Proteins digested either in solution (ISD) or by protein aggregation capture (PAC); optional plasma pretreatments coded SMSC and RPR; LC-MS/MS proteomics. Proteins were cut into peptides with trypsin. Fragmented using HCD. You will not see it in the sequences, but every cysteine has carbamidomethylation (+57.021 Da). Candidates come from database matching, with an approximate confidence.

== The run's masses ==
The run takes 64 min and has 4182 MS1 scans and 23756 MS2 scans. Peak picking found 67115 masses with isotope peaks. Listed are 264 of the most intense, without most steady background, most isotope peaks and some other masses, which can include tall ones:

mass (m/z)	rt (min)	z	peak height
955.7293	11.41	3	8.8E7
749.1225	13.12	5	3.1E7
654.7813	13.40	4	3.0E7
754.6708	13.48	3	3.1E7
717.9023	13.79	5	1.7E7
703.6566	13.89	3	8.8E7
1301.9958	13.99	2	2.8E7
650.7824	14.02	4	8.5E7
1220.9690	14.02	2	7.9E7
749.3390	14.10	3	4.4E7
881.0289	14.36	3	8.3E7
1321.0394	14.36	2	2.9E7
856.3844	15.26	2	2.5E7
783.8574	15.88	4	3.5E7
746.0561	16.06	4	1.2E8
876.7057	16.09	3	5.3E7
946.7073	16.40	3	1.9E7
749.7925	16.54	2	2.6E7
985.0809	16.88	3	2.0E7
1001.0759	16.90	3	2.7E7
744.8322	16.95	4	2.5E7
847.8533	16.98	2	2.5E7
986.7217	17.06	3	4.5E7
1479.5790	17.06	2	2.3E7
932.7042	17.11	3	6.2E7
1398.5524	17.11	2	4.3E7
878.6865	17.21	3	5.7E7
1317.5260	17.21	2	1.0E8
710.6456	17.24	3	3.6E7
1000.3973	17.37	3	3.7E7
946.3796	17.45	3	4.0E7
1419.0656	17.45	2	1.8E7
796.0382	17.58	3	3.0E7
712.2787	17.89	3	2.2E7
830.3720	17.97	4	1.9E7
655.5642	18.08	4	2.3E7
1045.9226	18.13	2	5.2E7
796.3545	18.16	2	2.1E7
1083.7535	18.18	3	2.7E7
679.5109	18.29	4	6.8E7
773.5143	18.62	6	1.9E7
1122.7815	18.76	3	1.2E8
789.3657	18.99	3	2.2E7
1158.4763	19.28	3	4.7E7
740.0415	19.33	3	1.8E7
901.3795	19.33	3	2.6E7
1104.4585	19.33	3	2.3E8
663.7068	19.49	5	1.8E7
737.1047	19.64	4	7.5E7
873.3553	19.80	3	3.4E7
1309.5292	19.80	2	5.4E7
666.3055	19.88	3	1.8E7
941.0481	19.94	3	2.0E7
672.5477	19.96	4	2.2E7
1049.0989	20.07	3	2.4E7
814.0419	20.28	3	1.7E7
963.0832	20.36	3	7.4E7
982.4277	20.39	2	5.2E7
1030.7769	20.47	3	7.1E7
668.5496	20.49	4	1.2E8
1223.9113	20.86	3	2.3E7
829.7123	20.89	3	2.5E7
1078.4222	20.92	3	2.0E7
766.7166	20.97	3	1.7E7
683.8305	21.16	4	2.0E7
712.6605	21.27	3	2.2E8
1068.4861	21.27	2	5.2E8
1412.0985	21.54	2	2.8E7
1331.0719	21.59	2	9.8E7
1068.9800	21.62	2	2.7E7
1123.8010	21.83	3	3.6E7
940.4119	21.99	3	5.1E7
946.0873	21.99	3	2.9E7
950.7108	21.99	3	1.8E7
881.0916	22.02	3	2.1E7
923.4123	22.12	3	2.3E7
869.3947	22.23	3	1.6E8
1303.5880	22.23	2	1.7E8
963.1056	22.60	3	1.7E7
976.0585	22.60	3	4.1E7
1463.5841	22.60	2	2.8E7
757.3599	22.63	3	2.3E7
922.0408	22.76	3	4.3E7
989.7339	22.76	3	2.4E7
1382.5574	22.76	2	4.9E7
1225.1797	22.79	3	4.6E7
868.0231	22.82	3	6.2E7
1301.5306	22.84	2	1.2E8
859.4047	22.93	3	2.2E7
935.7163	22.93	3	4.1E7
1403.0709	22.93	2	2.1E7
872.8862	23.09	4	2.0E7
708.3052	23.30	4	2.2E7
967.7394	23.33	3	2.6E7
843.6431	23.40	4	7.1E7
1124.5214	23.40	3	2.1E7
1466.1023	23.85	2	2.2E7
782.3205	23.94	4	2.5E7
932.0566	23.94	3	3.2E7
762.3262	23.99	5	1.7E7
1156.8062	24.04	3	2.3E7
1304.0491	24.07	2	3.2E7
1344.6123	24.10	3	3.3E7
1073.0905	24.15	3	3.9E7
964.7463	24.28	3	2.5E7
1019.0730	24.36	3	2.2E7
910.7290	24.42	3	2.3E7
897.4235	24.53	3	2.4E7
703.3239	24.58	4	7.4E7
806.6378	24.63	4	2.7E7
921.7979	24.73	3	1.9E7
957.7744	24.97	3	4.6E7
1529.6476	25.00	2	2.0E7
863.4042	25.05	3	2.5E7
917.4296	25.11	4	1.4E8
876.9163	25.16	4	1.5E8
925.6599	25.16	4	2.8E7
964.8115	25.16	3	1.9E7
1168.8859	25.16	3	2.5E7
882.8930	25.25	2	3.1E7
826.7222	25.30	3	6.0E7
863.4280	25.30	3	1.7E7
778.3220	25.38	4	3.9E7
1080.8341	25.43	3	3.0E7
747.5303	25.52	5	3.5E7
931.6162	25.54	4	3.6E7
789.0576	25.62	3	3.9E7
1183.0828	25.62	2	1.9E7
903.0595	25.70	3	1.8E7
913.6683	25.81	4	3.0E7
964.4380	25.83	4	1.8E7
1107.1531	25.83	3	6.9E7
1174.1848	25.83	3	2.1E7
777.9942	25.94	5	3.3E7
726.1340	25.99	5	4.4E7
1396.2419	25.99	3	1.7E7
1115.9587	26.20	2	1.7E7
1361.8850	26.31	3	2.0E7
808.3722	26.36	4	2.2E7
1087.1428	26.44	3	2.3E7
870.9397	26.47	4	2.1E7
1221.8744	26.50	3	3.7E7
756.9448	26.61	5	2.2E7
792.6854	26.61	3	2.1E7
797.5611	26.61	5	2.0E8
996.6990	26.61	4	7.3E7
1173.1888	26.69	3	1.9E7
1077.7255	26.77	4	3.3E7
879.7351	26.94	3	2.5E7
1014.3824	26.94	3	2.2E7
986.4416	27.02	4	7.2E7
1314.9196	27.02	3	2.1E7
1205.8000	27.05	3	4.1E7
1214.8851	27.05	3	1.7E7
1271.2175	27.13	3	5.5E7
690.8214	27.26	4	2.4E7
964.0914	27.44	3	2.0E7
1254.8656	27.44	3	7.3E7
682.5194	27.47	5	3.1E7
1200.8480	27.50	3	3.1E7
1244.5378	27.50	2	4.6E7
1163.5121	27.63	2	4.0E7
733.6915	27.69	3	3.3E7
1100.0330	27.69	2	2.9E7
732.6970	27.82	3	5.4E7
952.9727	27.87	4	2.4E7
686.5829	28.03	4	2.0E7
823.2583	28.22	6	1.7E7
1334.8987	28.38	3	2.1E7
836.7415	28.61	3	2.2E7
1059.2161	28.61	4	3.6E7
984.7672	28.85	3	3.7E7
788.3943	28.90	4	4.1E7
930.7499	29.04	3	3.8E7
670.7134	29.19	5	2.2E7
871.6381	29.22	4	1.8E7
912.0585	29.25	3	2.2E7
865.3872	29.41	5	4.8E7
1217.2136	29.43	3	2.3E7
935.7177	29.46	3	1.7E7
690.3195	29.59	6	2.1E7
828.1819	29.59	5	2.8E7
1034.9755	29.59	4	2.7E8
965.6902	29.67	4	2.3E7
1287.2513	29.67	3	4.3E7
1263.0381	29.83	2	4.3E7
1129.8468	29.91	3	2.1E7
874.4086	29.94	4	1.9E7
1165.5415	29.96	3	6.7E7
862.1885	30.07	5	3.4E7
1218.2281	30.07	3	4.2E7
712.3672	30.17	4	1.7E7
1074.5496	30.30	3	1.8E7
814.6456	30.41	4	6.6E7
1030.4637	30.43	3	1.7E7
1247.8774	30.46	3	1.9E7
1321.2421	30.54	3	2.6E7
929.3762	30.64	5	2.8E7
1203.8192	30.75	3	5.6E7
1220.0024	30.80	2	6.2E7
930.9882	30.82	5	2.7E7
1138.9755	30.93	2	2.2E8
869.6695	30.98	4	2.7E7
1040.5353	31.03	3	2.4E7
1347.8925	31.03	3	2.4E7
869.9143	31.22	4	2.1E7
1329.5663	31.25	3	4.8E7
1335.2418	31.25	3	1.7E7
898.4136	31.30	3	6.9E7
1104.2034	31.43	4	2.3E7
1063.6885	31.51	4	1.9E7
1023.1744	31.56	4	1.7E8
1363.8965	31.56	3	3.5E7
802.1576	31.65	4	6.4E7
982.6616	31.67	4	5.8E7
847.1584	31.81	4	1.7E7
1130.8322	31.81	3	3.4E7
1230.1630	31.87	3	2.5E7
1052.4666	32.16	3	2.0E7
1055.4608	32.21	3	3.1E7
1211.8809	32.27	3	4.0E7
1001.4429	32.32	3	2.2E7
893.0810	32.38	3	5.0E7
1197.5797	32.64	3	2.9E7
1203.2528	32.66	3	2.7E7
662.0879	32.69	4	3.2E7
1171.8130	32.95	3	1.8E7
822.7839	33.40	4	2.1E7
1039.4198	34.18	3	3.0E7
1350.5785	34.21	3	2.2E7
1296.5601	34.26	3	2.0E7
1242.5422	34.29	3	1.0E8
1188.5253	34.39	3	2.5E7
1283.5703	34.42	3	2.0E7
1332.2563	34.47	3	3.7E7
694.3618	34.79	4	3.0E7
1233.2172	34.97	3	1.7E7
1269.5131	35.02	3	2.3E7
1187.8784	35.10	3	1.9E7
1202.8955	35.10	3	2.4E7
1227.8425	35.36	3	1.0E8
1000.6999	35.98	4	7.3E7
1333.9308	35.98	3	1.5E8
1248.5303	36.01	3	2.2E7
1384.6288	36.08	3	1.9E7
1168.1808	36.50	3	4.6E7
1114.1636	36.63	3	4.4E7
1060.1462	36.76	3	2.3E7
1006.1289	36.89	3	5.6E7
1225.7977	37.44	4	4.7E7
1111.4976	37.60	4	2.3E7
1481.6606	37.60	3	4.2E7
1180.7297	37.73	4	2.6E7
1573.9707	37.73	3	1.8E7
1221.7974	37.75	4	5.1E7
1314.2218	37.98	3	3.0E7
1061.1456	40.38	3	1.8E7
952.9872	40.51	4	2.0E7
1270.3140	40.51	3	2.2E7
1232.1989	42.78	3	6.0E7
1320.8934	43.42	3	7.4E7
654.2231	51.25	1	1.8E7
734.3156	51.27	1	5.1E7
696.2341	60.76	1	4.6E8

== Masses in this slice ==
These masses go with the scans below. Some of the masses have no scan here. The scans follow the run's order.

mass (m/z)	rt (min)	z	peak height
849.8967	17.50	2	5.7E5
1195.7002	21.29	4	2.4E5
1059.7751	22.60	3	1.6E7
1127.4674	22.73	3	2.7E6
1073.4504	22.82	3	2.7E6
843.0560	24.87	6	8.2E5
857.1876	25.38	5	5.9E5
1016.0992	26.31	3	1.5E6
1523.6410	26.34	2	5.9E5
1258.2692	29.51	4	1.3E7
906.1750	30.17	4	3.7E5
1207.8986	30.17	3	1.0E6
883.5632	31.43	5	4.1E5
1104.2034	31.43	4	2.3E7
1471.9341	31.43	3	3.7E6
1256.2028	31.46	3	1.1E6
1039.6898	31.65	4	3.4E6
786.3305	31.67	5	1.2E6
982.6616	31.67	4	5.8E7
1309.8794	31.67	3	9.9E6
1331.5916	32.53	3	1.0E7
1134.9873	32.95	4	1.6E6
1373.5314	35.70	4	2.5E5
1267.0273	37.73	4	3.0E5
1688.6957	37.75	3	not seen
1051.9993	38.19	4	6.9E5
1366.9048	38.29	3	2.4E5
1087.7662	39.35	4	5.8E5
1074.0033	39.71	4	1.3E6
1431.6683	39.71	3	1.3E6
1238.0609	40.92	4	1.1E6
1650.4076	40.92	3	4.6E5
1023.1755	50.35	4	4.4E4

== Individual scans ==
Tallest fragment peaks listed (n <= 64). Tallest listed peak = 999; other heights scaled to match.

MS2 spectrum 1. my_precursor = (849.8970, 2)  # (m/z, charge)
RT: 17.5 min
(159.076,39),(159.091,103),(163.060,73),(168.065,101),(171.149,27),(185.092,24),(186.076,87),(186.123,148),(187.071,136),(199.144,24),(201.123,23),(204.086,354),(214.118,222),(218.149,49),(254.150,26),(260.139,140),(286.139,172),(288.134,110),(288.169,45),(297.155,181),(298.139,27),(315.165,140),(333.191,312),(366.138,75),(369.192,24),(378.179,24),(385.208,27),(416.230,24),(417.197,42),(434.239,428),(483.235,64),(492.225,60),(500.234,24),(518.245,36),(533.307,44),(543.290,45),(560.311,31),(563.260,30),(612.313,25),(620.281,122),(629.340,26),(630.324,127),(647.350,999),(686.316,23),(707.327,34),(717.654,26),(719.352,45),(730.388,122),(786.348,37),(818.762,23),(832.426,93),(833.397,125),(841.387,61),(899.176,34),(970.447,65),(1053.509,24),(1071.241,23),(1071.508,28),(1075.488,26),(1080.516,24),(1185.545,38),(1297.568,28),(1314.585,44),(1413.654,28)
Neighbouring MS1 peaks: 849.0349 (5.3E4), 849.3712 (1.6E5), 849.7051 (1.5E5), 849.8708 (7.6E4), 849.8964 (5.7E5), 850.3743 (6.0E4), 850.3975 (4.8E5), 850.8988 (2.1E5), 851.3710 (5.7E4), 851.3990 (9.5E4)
Peptide candidates:
#1 GEVVENTHNVGAGGCAK (0.99)
Ion assignments: 286.139 = b3+; 187.071 = b2+; 833.397 = y9+; 620.281 = y7+; 970.447 = y10+; 841.387 = precursor-NH3++; 492.225 = y5+; 218.149 = y2+; 719.352 = y8+; 1314.585 = y13+; 417.197 = y9++; 159.076 = a2+; 1185.545 = y12+; 707.327 = y14++; 563.260 = y6+; 1297.568 = y13-NH3+; 1413.654 = y14+; 1071.508 = y11+; 385.208 = b4+; 378.179 = y3+; 201.123 = y2-NH3+

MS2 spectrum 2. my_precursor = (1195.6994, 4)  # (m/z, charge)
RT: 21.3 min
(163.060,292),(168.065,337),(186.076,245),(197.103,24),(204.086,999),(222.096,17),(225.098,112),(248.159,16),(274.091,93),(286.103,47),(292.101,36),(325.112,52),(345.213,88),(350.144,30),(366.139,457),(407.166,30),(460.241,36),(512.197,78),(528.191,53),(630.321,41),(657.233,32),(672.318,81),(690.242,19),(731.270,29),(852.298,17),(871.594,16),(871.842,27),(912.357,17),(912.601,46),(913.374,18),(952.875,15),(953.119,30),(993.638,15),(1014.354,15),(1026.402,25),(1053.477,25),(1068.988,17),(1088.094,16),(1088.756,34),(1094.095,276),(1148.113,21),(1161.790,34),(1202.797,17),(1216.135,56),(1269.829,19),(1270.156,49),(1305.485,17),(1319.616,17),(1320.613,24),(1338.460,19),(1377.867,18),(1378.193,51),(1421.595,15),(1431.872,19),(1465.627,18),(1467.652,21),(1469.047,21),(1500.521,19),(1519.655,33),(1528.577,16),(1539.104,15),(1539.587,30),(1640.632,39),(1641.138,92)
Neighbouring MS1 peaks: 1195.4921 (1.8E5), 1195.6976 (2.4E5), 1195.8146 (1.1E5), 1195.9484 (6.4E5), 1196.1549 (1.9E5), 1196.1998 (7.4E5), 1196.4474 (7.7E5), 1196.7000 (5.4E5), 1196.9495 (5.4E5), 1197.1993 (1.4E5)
Peptide candidates:
#1 SHGCTAEGLCCHSECLGNCSQPDDPTK plus an N-glycan near 1703 Da; its composition is open (0.90)
Ion assignments: 204.086 = HexNAc; 366.139 = HexHexNAc; 168.065 = HexNAc-2H2O; 1094.095 = Y1+++; 186.076 = HexNAc-H2O; 225.098 = b2+; 1641.138 = Y1++ isotope; 345.213 = y3+; 672.318 = y6+; 528.191 = Hex2HexNAc; 1270.156 = Y4+++ isotope; 1640.632 = Y1++; 460.241 = y4+; 1161.790 = Y2+++; 871.842 = Y2++++ isotope; 1026.402 = Y0+++; 197.103 = a2+; 1269.829 = Y4+++; 913.374 = b9+; 248.159 = y2+; 871.594 = Y2++++; 1539.104 = Y0++

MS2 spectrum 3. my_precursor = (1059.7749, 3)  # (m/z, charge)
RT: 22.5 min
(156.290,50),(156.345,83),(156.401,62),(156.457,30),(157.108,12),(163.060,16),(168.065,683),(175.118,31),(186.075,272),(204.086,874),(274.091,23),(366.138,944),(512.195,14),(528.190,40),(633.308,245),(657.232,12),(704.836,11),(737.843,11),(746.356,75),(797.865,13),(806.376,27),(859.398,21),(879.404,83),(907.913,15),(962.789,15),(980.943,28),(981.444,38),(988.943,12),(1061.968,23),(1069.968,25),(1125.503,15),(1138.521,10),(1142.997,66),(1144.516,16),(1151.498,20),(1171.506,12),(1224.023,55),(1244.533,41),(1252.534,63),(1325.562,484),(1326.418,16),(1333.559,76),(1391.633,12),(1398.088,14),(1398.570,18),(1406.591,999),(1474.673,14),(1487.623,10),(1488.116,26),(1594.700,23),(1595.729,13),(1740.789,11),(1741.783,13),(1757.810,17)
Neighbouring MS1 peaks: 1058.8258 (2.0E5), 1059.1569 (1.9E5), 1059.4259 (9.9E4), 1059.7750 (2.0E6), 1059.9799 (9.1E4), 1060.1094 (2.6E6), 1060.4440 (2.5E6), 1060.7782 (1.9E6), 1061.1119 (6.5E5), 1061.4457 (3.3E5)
Peptide candidates:
#1 RN(+1768.64)FTAADWGQSR (0.90)
Ion assignments: 366.138 = HexHexNAc; 204.086 = HexNAc; 168.065 = HexNAc-2H2O; 186.075 = HexNAc-H2O; 633.308 = y5+; 879.404 = Y1+Fuc++; 528.190 = Hex2HexNAc; 981.444 = Y2+Fuc++ isotope; 175.118 = y1+; 980.943 = Y2+Fuc++; 806.376 = Y1++; 1069.968 = Y4++; 1757.810 = Y1+Fuc+; 907.913 = Y2++; 512.195 = HexHexNAcFuc; 157.108 = y1-H2O+; 988.943 = Y3++; 704.836 = Y0++; 1138.521 = y10+

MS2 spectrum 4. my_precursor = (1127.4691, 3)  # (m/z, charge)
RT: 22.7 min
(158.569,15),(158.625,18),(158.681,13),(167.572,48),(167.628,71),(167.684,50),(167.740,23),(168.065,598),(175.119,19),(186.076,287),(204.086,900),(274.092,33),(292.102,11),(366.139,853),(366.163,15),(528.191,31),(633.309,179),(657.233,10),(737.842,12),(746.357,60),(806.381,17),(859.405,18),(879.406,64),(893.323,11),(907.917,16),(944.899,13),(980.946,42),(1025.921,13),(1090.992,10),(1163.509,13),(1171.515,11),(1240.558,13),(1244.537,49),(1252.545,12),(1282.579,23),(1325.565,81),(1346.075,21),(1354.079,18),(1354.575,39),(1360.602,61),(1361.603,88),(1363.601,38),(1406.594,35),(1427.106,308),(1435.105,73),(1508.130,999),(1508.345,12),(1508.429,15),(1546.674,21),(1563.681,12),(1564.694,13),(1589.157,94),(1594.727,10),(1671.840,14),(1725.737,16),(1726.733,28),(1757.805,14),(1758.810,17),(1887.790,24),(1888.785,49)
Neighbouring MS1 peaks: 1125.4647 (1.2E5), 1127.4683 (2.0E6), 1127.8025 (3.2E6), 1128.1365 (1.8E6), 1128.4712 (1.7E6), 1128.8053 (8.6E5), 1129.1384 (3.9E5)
Peptide candidates: unidentified

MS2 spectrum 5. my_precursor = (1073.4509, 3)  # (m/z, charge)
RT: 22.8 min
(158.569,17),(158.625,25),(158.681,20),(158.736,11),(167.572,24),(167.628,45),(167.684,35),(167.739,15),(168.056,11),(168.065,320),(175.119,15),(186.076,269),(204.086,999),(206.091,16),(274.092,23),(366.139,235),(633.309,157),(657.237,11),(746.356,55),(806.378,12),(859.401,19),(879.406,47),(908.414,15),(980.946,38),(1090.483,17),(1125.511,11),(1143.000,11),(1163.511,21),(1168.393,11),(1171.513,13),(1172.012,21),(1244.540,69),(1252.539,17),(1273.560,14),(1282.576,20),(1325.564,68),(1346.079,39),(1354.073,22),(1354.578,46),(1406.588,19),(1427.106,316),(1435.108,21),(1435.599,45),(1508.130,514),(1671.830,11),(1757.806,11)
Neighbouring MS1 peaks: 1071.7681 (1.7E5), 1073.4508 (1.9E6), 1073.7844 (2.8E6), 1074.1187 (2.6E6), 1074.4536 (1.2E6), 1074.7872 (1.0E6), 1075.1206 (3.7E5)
Peptide candidates: unassigned

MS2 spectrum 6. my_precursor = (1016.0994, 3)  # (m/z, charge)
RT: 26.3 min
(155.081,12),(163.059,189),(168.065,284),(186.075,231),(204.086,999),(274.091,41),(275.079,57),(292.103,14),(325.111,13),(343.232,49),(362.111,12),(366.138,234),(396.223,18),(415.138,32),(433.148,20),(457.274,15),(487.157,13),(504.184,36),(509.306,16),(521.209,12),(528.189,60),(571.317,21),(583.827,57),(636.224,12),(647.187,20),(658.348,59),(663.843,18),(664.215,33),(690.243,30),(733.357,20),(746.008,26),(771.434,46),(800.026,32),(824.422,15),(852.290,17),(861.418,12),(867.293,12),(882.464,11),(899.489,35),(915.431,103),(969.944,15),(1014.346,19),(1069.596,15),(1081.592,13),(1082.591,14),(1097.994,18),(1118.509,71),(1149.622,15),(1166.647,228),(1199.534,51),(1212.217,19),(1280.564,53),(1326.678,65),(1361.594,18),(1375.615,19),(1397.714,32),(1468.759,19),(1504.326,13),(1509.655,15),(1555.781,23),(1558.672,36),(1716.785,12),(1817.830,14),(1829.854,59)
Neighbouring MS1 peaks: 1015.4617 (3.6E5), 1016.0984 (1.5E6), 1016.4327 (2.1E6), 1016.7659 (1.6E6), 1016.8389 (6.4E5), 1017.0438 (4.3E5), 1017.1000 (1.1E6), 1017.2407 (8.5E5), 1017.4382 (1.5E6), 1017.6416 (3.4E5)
Peptide candidates:
#1 NCSAACPGLQLSNNPVK, glycosylated (about 1216 Da of glycan, composition uncertain) (0.90)
Ion assignments: 204.086 = HexNAc; 168.065 = HexNAc-2H2O; 366.138 = HexHexNAc; 186.075 = HexNAc-H2O; 1166.647 = y11+; 915.431 = Y0++; 1118.509 = Y2++; 1326.678 = y12+; 528.189 = Hex2HexNAc; 658.348 = y6+; 1829.854 = Y0+; 275.079 = b2+; 583.827 = y11++; 1280.564 = Y4++; 1199.534 = Y3++; 343.232 = y3+; 771.434 = y7+; 504.184 = b5+; 899.489 = y8+; 664.215 = b6+; 415.138 = b4-H2O+; 1397.714 = y13+; 800.026 = Y3+++; 746.008 = Y2+++; 1555.781 = y15+; 571.317 = y5+; 433.148 = b4+; 647.187 = b6-NH3+; 1468.759 = y14+; 663.843 = y12++; 1361.594 = Y5++; 396.223 = int. PGLQ; 509.306 = int. PGLQL; 1069.596 = y10+; 457.274 = y4+; 1149.622 = y11-NH3+; 487.157 = b5-NH3+; 362.111 = b3+; 636.224 = a6+; 155.081 = int. PG; 882.464 = y8-NH3+

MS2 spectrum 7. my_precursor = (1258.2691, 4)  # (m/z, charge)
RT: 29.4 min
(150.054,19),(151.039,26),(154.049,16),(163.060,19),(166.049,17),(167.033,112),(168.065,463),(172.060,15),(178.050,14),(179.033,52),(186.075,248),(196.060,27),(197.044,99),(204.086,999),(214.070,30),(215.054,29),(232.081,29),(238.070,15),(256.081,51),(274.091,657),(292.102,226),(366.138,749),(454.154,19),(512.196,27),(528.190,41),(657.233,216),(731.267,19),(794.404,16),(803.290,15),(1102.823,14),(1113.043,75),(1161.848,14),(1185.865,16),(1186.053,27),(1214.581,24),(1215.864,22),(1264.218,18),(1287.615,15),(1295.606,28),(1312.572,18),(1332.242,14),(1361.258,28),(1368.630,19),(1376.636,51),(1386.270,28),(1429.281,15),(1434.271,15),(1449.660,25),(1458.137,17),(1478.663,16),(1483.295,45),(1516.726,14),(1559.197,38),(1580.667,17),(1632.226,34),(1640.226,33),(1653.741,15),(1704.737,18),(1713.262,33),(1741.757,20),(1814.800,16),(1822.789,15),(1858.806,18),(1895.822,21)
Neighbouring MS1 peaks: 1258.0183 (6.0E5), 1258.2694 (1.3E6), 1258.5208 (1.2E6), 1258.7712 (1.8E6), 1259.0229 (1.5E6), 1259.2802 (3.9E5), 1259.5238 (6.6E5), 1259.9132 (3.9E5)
Peptide candidates: no peptide assigned

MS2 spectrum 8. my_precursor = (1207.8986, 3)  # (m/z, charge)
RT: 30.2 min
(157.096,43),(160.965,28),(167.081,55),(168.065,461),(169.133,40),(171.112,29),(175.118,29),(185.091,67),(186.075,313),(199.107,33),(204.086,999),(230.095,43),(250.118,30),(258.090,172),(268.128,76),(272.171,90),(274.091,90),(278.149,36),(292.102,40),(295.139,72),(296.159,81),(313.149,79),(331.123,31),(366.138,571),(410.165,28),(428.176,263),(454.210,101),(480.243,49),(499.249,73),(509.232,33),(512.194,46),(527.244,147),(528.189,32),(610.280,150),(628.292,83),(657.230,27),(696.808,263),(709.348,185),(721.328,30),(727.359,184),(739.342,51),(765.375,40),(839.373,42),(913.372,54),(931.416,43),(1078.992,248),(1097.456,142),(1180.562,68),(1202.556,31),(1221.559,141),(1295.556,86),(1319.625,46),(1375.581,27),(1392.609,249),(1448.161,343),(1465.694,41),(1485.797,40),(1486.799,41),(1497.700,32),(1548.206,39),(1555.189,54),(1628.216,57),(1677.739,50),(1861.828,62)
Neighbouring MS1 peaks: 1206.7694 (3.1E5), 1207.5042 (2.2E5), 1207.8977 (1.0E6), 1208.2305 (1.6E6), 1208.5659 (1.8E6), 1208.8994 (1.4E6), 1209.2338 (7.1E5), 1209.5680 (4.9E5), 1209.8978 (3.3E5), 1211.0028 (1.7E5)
Peptide candidates:
#1 PSQDVTVPCPVPSTPPTPSPSTPPTPSPSCCHPR (0.99)
Ion assignments: 1448.161 = y27++; 428.176 = b4+; 696.808 = y12++; 1392.609 = y12+; 1078.992 = y20++; 709.348 = b7-H2O+; 727.359 = b7+; 258.090 = int. PC; 610.280 = b6-H2O+; 527.244 = b5+; 1097.456 = y9+; 1221.559 = y23++; 454.210 = int. VPCP; 272.171 = y2+; 1295.556 = y11+; 628.292 = b6+; 296.159 = int. TPP; 313.149 = b3+; 499.249 = a5+; 295.139 = b3-H2O+; 1180.562 = b11+; 185.091 = b2+; 1861.828 = y17+; 167.081 = b2-H2O+; 913.372 = y7+; 1677.739 = y15+; 480.243 = int. PSTPP; 1319.625 = y25++; 230.095 = int. PC-CO; 931.416 = y17++; 157.096 = a2+; 839.373 = y15++; 1465.694 = b14+; 1548.206 = y29++; 278.149 = int. TPP-H2O; 509.232 = b5-H2O+; 199.107 = int. TP; 1497.700 = y28++; 331.123 = int. SQD; 171.112 = int. TP-CO; 175.118 = y1+; 410.165 = b4-H2O+; 1375.581 = y12-NH3+

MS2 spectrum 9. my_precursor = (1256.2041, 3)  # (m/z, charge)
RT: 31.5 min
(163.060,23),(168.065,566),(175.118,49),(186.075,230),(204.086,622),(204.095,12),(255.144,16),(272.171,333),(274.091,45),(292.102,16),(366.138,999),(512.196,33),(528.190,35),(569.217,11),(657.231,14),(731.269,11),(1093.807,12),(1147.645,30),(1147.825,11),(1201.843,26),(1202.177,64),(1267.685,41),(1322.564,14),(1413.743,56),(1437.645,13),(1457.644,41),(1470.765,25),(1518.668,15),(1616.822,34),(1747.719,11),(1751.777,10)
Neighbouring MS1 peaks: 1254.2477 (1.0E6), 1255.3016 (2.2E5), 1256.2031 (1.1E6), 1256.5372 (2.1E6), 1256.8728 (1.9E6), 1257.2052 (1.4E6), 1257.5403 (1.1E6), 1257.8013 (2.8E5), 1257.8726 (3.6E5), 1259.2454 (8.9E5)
Peptide candidates: no peptide assigned

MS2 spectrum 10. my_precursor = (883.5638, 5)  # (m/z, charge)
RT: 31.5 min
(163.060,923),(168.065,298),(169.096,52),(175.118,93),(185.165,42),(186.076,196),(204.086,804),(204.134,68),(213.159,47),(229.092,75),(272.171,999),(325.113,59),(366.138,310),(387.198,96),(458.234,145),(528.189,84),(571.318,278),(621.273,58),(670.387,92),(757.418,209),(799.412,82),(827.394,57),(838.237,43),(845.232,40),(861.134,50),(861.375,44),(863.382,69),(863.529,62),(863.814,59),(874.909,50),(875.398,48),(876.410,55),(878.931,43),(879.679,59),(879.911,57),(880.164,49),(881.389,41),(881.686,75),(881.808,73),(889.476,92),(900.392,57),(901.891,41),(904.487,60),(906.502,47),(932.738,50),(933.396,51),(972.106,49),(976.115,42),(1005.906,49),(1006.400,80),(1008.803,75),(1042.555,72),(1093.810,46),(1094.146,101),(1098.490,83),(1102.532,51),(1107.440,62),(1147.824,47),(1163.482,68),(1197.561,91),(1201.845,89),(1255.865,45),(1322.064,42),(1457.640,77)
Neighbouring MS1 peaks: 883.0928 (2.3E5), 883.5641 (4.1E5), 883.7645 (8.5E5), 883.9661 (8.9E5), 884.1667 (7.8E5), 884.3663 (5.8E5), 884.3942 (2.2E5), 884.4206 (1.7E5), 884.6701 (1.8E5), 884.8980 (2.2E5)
Peptide candidates:
#1 HNN(+1702.58)DTQHIWESDSNEFSVIADPR (0.90)
Ion assignments: 272.171 = y2+; 204.086 = HexNAc; 366.138 = HexHexNAc; 168.065 = HexNAc-2H2O; 571.318 = y5+; 757.418 = y7+; 186.076 = HexNAc-H2O; 458.234 = y4+; 1094.146 = Y3+++ isotope; 387.198 = y3+; 175.118 = y1+; 670.387 = y6+; 1201.845 = Y5+++; 528.189 = Hex2HexNAc; 1457.640 = Y1++; 229.092 = int. NN; 904.487 = y8+; 972.106 = Y1+++; 213.159 = int. VI; 1147.824 = Y4+++; 1093.810 = Y3+++; 185.165 = int. VI-CO

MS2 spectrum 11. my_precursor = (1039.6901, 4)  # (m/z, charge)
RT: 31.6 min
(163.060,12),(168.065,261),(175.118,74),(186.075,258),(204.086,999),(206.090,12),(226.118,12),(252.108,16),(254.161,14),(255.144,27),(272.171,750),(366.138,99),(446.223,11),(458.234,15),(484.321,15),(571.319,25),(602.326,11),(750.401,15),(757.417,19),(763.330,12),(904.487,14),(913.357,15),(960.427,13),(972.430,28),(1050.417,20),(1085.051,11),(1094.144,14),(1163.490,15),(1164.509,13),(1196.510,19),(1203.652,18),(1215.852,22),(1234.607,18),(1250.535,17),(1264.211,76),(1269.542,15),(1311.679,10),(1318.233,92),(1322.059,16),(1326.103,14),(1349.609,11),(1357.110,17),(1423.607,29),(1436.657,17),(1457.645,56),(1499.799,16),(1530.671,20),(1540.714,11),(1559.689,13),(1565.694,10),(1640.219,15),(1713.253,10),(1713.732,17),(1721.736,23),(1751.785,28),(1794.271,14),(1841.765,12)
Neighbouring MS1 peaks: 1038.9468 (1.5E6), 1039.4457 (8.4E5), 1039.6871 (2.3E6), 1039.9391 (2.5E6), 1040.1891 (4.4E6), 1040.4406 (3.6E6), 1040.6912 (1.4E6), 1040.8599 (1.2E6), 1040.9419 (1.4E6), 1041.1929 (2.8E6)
Peptide candidates:
#1 HNN(+1444.53)DTQHIWESDSNEFSVIADPR (0.90)
Ion assignments: 204.086 = HexNAc; 272.171 = y2+; 168.065 = HexNAc-2H2O; 186.075 = HexNAc-H2O; 366.138 = HexHexNAc; 175.118 = y1+; 1457.645 = Y1++; 1751.785 = y15+; 255.144 = y2-NH3+; 571.319 = y5+; 1530.671 = Y1+Fuc++; 757.417 = y7+; 1234.607 = y11+; 1436.657 = y13+; 252.108 = b2+; 458.234 = y4+; 1640.219 = Y3++; 254.161 = y2-H2O+; 904.487 = y8+; 960.427 = b8+; 1565.694 = y14+

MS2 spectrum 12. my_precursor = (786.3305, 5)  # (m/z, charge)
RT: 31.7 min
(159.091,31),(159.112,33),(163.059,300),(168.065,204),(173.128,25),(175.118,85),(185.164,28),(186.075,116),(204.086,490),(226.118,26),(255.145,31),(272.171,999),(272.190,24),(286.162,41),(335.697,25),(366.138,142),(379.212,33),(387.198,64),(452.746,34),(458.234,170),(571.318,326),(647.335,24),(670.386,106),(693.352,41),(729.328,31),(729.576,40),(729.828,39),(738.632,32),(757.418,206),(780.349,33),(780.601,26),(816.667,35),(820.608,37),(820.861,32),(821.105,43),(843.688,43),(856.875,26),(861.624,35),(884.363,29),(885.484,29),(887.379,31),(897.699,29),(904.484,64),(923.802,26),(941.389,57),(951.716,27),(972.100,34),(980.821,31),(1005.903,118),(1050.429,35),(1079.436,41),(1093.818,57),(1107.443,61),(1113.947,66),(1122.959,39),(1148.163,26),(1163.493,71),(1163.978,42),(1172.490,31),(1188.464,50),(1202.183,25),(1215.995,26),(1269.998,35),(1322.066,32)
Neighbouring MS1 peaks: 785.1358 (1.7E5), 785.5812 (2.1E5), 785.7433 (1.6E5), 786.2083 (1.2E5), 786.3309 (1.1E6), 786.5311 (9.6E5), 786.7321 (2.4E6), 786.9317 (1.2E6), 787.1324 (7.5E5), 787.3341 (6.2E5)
Peptide candidates:
#1 HNN(+1216.42)DTQHIWESDSNEFSVIADPR (0.90)
Ion assignments: 272.171 = y2+; 204.086 = HexNAc; 571.318 = y5+; 757.418 = y7+; 168.065 = HexNAc-2H2O; 458.234 = y4+; 366.138 = HexHexNAc; 186.075 = HexNAc-H2O; 670.386 = y6+; 175.118 = y1+; 904.484 = y8+; 387.198 = y3+; 1093.818 = Y3+++; 821.105 = Y3++++ 2nd isotope; 286.162 = y5++; 729.576 = Y1++++ isotope; 729.828 = Y1++++ 2nd isotope; 820.608 = Y3++++; 452.746 = y8++; 972.100 = Y1+++; 379.212 = y7++; 820.861 = Y3++++ isotope; 159.091 = Imm-W; 255.145 = y2-NH3+; 729.328 = Y1++++; 335.697 = y6++

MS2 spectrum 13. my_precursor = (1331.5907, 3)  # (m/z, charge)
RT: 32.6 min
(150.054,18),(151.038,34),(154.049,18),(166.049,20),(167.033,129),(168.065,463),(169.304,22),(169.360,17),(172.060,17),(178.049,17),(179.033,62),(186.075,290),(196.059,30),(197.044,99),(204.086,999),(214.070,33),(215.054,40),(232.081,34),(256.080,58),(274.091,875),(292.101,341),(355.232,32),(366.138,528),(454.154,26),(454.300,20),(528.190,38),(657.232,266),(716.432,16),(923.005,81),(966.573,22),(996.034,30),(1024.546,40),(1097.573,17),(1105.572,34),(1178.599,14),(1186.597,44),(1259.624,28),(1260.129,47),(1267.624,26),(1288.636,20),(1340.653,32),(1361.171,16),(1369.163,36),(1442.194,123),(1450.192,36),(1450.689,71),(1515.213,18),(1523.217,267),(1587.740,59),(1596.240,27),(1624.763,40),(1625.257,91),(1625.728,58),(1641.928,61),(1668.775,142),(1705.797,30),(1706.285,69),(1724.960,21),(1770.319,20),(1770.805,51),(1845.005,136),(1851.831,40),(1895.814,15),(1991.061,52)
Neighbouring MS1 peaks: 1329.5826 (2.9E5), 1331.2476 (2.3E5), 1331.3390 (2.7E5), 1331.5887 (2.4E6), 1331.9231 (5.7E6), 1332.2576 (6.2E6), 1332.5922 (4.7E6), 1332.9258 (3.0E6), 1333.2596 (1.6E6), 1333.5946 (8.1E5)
Peptide candidates:
#1 LLQVVYLHSNN(+2350.83)ITK (0.90)
Ion assignments: 204.086 = HexNAc; 274.091 = NeuAc-H2O; 366.138 = HexHexNAc; 168.065 = HexNAc-2H2O; 292.101 = NeuAc; 186.075 = HexNAc-H2O; 657.232 = HexHexNAcNeuAc; 1845.005 = Y1+; 923.005 = Y1++; 1641.928 = Y0+; 1991.061 = Y1+Fuc+; 1186.597 = Y4++; 1024.546 = Y2++; 528.190 = Hex2HexNAc; 1105.572 = Y3++; 355.232 = b3+; 996.034 = Y1+Fuc++; 1267.624 = Y5++; 966.573 = b8+; 454.300 = b4+; 1097.573 = Y2+Fuc++; 716.432 = b6+

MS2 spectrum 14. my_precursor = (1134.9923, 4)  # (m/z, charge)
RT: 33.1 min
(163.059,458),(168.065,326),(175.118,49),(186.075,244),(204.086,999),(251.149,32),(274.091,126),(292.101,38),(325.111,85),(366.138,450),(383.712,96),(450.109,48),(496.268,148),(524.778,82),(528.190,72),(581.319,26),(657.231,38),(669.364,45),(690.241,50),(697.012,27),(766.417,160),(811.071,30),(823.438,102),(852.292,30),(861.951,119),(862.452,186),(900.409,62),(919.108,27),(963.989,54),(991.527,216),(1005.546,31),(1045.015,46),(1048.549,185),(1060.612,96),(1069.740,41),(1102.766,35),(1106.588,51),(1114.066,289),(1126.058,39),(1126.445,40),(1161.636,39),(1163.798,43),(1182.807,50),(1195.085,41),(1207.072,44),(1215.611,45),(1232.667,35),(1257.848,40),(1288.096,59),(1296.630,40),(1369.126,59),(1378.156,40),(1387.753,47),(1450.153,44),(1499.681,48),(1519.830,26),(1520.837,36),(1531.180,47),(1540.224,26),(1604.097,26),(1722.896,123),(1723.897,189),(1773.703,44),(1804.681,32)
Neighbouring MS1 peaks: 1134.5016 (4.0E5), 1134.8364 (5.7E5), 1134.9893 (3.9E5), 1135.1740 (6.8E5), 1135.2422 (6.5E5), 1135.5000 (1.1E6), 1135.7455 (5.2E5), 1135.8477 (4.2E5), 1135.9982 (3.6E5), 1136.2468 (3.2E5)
Peptide candidates:
#1 HLN(+2512.88)ASNPTEPATIIFTAAR (0.90)
Ion assignments: 204.086 = HexNAc; 366.138 = HexHexNAc; 168.065 = HexNAc-2H2O; 1114.066 = Y1++; 186.075 = HexNAc-H2O; 274.091 = NeuAc-H2O; 1060.612 = y10+; 528.190 = Hex2HexNAc; 175.118 = y1+; 1387.753 = y13+; 1215.611 = Y2++; 1296.630 = Y3++; 292.101 = NeuAc; 657.231 = HexHexNAcNeuAc; 251.149 = b2+

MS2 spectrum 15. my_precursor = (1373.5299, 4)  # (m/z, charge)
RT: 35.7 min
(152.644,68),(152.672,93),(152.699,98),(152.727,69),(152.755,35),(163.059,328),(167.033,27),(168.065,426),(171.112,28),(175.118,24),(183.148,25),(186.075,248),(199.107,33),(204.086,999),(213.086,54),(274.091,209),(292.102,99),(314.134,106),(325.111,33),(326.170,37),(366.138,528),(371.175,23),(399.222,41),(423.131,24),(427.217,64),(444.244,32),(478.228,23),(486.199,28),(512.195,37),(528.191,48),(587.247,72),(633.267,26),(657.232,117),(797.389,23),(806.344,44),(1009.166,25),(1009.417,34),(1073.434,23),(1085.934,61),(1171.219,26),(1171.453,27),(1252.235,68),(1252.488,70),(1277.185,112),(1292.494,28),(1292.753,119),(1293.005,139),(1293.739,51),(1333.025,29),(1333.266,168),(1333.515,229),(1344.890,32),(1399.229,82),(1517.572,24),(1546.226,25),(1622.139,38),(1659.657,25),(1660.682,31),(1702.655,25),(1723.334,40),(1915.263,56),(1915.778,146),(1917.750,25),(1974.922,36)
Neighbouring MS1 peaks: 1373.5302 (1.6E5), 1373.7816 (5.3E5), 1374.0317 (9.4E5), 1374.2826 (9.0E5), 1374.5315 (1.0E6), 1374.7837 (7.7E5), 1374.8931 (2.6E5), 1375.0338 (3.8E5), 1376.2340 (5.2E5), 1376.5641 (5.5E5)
Peptide candidates: no peptide assigned

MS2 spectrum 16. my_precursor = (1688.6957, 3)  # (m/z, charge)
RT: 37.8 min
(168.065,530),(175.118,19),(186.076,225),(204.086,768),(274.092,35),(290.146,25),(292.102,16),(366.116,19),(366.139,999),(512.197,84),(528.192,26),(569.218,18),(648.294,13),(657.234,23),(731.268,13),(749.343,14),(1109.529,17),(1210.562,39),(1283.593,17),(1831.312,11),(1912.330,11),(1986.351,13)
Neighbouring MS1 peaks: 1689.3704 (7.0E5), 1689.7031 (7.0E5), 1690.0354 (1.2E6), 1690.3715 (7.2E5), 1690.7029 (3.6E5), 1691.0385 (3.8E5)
Peptide candidates: unidentified

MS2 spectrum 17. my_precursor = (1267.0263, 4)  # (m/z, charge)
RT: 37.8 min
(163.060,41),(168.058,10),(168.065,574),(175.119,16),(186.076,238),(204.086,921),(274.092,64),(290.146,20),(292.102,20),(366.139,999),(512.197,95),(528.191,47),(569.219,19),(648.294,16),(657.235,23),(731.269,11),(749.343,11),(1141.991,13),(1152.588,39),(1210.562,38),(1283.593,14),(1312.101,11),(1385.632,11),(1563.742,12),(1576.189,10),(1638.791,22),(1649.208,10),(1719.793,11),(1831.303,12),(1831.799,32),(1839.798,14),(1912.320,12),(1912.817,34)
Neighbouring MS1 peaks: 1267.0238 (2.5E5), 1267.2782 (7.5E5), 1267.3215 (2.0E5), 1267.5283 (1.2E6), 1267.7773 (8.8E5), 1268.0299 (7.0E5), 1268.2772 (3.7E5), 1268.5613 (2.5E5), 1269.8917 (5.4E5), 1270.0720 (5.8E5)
Peptide candidates: no reliable match

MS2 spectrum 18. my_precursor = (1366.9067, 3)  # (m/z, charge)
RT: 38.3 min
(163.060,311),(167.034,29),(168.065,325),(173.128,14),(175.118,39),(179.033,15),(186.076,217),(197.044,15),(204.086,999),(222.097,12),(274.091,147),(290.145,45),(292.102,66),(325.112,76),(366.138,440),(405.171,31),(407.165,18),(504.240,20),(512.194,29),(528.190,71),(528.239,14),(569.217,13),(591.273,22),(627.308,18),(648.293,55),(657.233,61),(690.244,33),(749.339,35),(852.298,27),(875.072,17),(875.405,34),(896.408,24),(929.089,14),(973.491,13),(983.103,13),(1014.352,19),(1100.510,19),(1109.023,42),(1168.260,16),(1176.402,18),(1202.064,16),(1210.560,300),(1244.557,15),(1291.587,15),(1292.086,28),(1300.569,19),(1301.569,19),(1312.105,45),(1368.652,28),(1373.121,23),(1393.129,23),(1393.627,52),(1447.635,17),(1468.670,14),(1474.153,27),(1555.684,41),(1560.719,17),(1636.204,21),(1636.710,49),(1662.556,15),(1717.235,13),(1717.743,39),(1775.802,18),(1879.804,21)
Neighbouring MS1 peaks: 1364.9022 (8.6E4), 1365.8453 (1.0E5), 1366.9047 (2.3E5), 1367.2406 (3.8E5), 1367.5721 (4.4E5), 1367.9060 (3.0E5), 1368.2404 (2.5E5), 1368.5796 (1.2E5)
Peptide candidates:
#1 SLGSGGSVSQLFSNFTGSVDDR carrying about 1882 Da of N-glycan of unsettled composition (0.90)
Ion assignments: 204.086 = HexNAc; 366.138 = HexHexNAc; 168.065 = HexNAc-2H2O; 1210.560 = Y1++; 186.076 = HexNAc-H2O; 274.091 = NeuAc-H2O; 528.190 = Hex2HexNAc; 292.102 = NeuAc; 657.233 = HexHexNAcNeuAc; 648.293 = y6+; 1393.627 = Y3++ isotope; 1312.105 = Y2++; 290.145 = y2+; 1109.023 = Y0++; 1555.684 = y14-NH3+; 175.118 = y1+; 749.339 = y7+; 875.405 = Y2+++ isotope; 405.171 = y3+; 512.194 = HexHexNAcFuc; 1474.153 = Y4++; 896.408 = y8+; 1393.129 = Y3++; 591.273 = y5+; 504.240 = y4+; 627.308 = b8-H2O+; 875.072 = Y2+++; 1244.557 = y11+; 528.239 = b7-H2O+; 173.128 = a2+; 929.089 = Y3+++; 1468.670 = y13-NH3+; 983.103 = Y4+++; 973.491 = b11+

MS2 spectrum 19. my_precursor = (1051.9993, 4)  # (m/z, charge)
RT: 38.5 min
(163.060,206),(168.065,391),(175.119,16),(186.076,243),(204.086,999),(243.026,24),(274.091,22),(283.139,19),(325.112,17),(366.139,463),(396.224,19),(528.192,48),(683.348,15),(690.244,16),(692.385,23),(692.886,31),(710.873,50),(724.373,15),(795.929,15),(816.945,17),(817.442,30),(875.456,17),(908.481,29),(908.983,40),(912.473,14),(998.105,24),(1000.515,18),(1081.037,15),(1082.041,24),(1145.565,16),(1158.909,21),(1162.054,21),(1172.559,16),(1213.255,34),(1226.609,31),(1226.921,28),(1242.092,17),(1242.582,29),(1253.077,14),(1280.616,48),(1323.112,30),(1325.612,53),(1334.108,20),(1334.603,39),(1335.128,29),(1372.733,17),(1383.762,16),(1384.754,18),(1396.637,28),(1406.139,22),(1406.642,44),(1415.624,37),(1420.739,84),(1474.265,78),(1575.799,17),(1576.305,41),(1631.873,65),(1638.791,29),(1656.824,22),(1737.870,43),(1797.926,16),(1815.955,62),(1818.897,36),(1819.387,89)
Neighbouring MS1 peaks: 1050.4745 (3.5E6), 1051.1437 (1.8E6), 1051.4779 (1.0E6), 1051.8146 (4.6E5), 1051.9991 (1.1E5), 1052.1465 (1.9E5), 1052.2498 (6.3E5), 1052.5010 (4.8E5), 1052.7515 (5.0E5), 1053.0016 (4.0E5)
Peptide candidates: no peptide assigned

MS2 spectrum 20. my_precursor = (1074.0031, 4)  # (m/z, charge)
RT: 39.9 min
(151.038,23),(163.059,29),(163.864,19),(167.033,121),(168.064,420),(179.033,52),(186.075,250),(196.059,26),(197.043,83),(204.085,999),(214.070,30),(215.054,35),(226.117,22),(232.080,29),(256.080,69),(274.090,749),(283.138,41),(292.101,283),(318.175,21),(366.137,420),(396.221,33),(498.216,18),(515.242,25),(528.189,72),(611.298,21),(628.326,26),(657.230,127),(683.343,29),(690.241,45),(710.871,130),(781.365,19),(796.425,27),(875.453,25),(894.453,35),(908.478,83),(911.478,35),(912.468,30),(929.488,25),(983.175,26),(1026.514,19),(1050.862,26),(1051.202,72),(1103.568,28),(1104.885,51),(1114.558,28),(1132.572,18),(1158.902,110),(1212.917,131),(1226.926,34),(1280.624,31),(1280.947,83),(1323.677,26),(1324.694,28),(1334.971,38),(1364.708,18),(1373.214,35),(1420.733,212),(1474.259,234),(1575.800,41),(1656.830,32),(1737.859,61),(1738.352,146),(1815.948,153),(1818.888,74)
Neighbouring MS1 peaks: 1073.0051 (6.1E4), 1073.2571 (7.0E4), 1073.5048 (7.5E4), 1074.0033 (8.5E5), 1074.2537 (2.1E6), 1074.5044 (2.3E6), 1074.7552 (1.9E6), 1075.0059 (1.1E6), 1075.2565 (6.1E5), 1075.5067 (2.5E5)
Peptide candidates:
#1 IADTN(+1548.54)ITSIPQGLPPSLTELHLDGNK (0.90)
Ion assignments: 204.085 = HexNAc; 274.090 = NeuAc-H2O; 168.064 = HexNAc-2H2O; 366.137 = HexHexNAc; 292.101 = NeuAc; 186.075 = HexNAc-H2O; 1474.259 = Y1++; 1420.733 = y13+; 1815.948 = y17+; 1738.352 = Y4++ isotope; 1212.917 = Y5+++; 710.871 = y13++; 657.230 = HexHexNAcNeuAc; 1158.902 = Y4+++; 908.478 = y17++; 1818.888 = Y5++; 528.189 = Hex2HexNAc; 1051.202 = Y2+++ isotope; 1737.859 = Y4++; 1104.885 = Y3+++; 283.138 = int. PQG; 1575.800 = Y2++; 911.478 = b9-H2O+; 396.221 = int. IPQG; 1656.830 = Y3++; 912.468 = b9-NH3+; 683.343 = y6+; 1324.694 = b13+; 796.425 = y7+; 1323.677 = y12+; 628.326 = b6+; 1050.862 = Y2+++; 983.175 = Y1+++; 515.242 = b5+; 929.488 = b9+; 226.117 = int. PQ; 611.298 = b6-NH3+; 318.175 = y3+; 1026.514 = y9+; 498.216 = b5-NH3+

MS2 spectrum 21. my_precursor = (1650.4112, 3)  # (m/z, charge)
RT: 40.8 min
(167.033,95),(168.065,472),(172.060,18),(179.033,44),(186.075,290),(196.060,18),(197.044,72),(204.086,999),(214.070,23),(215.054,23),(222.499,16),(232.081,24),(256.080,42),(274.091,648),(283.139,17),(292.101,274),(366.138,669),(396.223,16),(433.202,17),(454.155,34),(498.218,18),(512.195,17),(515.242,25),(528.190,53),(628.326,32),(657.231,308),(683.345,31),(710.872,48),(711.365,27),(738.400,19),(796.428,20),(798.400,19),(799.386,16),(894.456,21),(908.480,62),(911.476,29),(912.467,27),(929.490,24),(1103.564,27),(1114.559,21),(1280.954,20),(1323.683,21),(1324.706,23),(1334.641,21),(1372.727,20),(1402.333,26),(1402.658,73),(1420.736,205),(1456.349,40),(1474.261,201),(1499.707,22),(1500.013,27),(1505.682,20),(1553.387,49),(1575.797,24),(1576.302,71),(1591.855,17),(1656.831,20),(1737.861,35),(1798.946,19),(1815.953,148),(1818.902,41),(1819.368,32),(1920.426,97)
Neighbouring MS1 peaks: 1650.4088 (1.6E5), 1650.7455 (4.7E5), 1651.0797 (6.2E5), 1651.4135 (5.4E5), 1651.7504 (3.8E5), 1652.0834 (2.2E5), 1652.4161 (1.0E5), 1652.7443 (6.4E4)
Peptide candidates:
#1 IADTNITSIPQGLPPSLTELHLDGNK carrying about 2205 Da of N-glycan of unsettled composition (0.90)
Ion assignments: 204.086 = HexNAc; 366.138 = HexHexNAc; 274.091 = NeuAc-H2O; 168.065 = HexNAc-2H2O; 657.231 = HexHexNAcNeuAc; 186.075 = HexNAc-H2O; 292.101 = NeuAc; 1420.736 = y13+; 1474.261 = Y1++; 1815.953 = y17+; 1576.302 = Y2++ isotope; 908.480 = y17++; 528.190 = Hex2HexNAc; 710.872 = y13++; 1737.861 = Y4++; 628.326 = b6+; 683.345 = y6+; 911.476 = b9-H2O+; 711.365 = b7-H2O+; 912.467 = b9-NH3+; 515.242 = b5+; 929.490 = b9+; 1575.797 = Y2++; 1324.706 = b13+; 1323.683 = y12+; 1372.727 = Y0++; 1656.831 = Y3++; 796.428 = y7+; 798.400 = b8-H2O+; 498.218 = b5-NH3+; 433.202 = y4+; 283.139 = int. PQG; 799.386 = b8-NH3+; 396.223 = int. IPQG

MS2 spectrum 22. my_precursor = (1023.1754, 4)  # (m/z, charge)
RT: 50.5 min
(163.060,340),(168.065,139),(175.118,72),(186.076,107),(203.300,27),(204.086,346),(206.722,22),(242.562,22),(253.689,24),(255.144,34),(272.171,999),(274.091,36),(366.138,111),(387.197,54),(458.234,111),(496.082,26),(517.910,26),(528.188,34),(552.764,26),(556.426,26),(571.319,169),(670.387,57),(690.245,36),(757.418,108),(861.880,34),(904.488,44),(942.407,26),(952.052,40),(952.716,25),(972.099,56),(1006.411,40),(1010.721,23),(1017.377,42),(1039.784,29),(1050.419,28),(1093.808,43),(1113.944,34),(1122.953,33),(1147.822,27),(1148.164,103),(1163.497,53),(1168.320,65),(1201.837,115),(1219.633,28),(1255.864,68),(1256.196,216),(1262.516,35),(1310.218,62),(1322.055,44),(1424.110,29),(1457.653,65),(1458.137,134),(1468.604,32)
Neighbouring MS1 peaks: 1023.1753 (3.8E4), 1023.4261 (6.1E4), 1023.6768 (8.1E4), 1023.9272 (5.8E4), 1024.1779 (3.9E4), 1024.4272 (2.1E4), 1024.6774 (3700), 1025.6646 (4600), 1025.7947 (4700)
Peptide candidates:
#1 HNN(+1378.48)DTQHIWESDSNEFSVIADPR (0.90)
Ion assignments: 272.171 = y2+; 204.086 = HexNAc; 571.319 = y5+; 168.065 = HexNAc-2H2O; 1201.837 = Y5+++; 366.138 = HexHexNAc; 458.234 = y4+; 757.418 = y7+; 186.076 = HexNAc-H2O; 1148.164 = Y4+++ isotope; 175.118 = y1+; 1457.653 = Y1++; 670.387 = y6+; 972.099 = Y1+++; 387.197 = y3+; 904.488 = y8+; 1093.808 = Y3+++; 528.188 = Hex2HexNAc; 255.144 = y2-NH3+; 1039.784 = Y2+++; 1147.822 = Y4+++; 942.407 = b8-H2O+

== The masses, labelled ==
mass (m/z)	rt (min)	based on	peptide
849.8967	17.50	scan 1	GEVVENTHNVGAGGCAK
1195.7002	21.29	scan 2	SHGCTAEGLCCHSECLGNCSQPDDPTK with an N-glycan of about 1703 Da, composition not settled
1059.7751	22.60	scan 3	RN(+1768.64)FTAADWGQSR
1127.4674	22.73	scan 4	unknown
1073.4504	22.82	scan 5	unknown
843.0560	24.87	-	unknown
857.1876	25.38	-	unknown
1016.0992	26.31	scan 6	NCSAACPGLQLSNNPVK plus an N-glycan near 1216 Da; its composition is open
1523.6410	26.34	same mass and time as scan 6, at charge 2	NCSAACPGLQLSNNPVK with an N-glycan of about 1216 Da, composition not settled
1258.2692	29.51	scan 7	unknown
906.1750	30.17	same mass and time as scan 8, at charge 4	PSQDVTVPCPVPSTPPTPSPSTPPTPSPSCCHPR
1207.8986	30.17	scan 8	PSQDVTVPCPVPSTPPTPSPSTPPTPSPSCCHPR
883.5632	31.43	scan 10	HNN(+1702.58)DTQHIWESDSNEFSVIADPR
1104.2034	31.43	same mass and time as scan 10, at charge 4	HNN(+1702.58)DTQHIWESDSNEFSVIADPR
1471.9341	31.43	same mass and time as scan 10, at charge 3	HNN(+1702.58)DTQHIWESDSNEFSVIADPR
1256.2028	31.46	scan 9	unknown
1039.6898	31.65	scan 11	HNN(+1444.53)DTQHIWESDSNEFSVIADPR
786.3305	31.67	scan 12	HNN(+1216.42)DTQHIWESDSNEFSVIADPR
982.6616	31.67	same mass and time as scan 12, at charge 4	HNN(+1216.42)DTQHIWESDSNEFSVIADPR
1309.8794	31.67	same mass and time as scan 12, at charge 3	HNN(+1216.42)DTQHIWESDSNEFSVIADPR
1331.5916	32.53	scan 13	LLQVVYLHSNN(+2350.83)ITK
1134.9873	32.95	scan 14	HLN(+2512.88)ASNPTEPATIIFTAAR
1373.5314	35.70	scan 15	unknown
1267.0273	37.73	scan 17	unknown
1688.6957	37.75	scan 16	unknown
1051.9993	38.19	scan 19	unknown
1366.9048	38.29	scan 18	SLGSGGSVSQLFSNFTGSVDDR carrying about 1882 Da of N-glycan of unsettled composition
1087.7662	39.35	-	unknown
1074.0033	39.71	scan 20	IADTN(+1548.54)ITSIPQGLPPSLTELHLDGNK
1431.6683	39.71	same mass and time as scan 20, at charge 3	IADTN(+1548.54)ITSIPQGLPPSLTELHLDGNK
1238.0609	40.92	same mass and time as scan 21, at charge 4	IADTNITSIPQGLPPSLTELHLDGNK with an N-glycan of about 2205 Da, composition not settled
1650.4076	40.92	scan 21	IADTNITSIPQGLPPSLTELHLDGNK with an N-glycan of about 2205 Da, composition not settled
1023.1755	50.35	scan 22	HNN(+1378.48)DTQHIWESDSNEFSVIADPR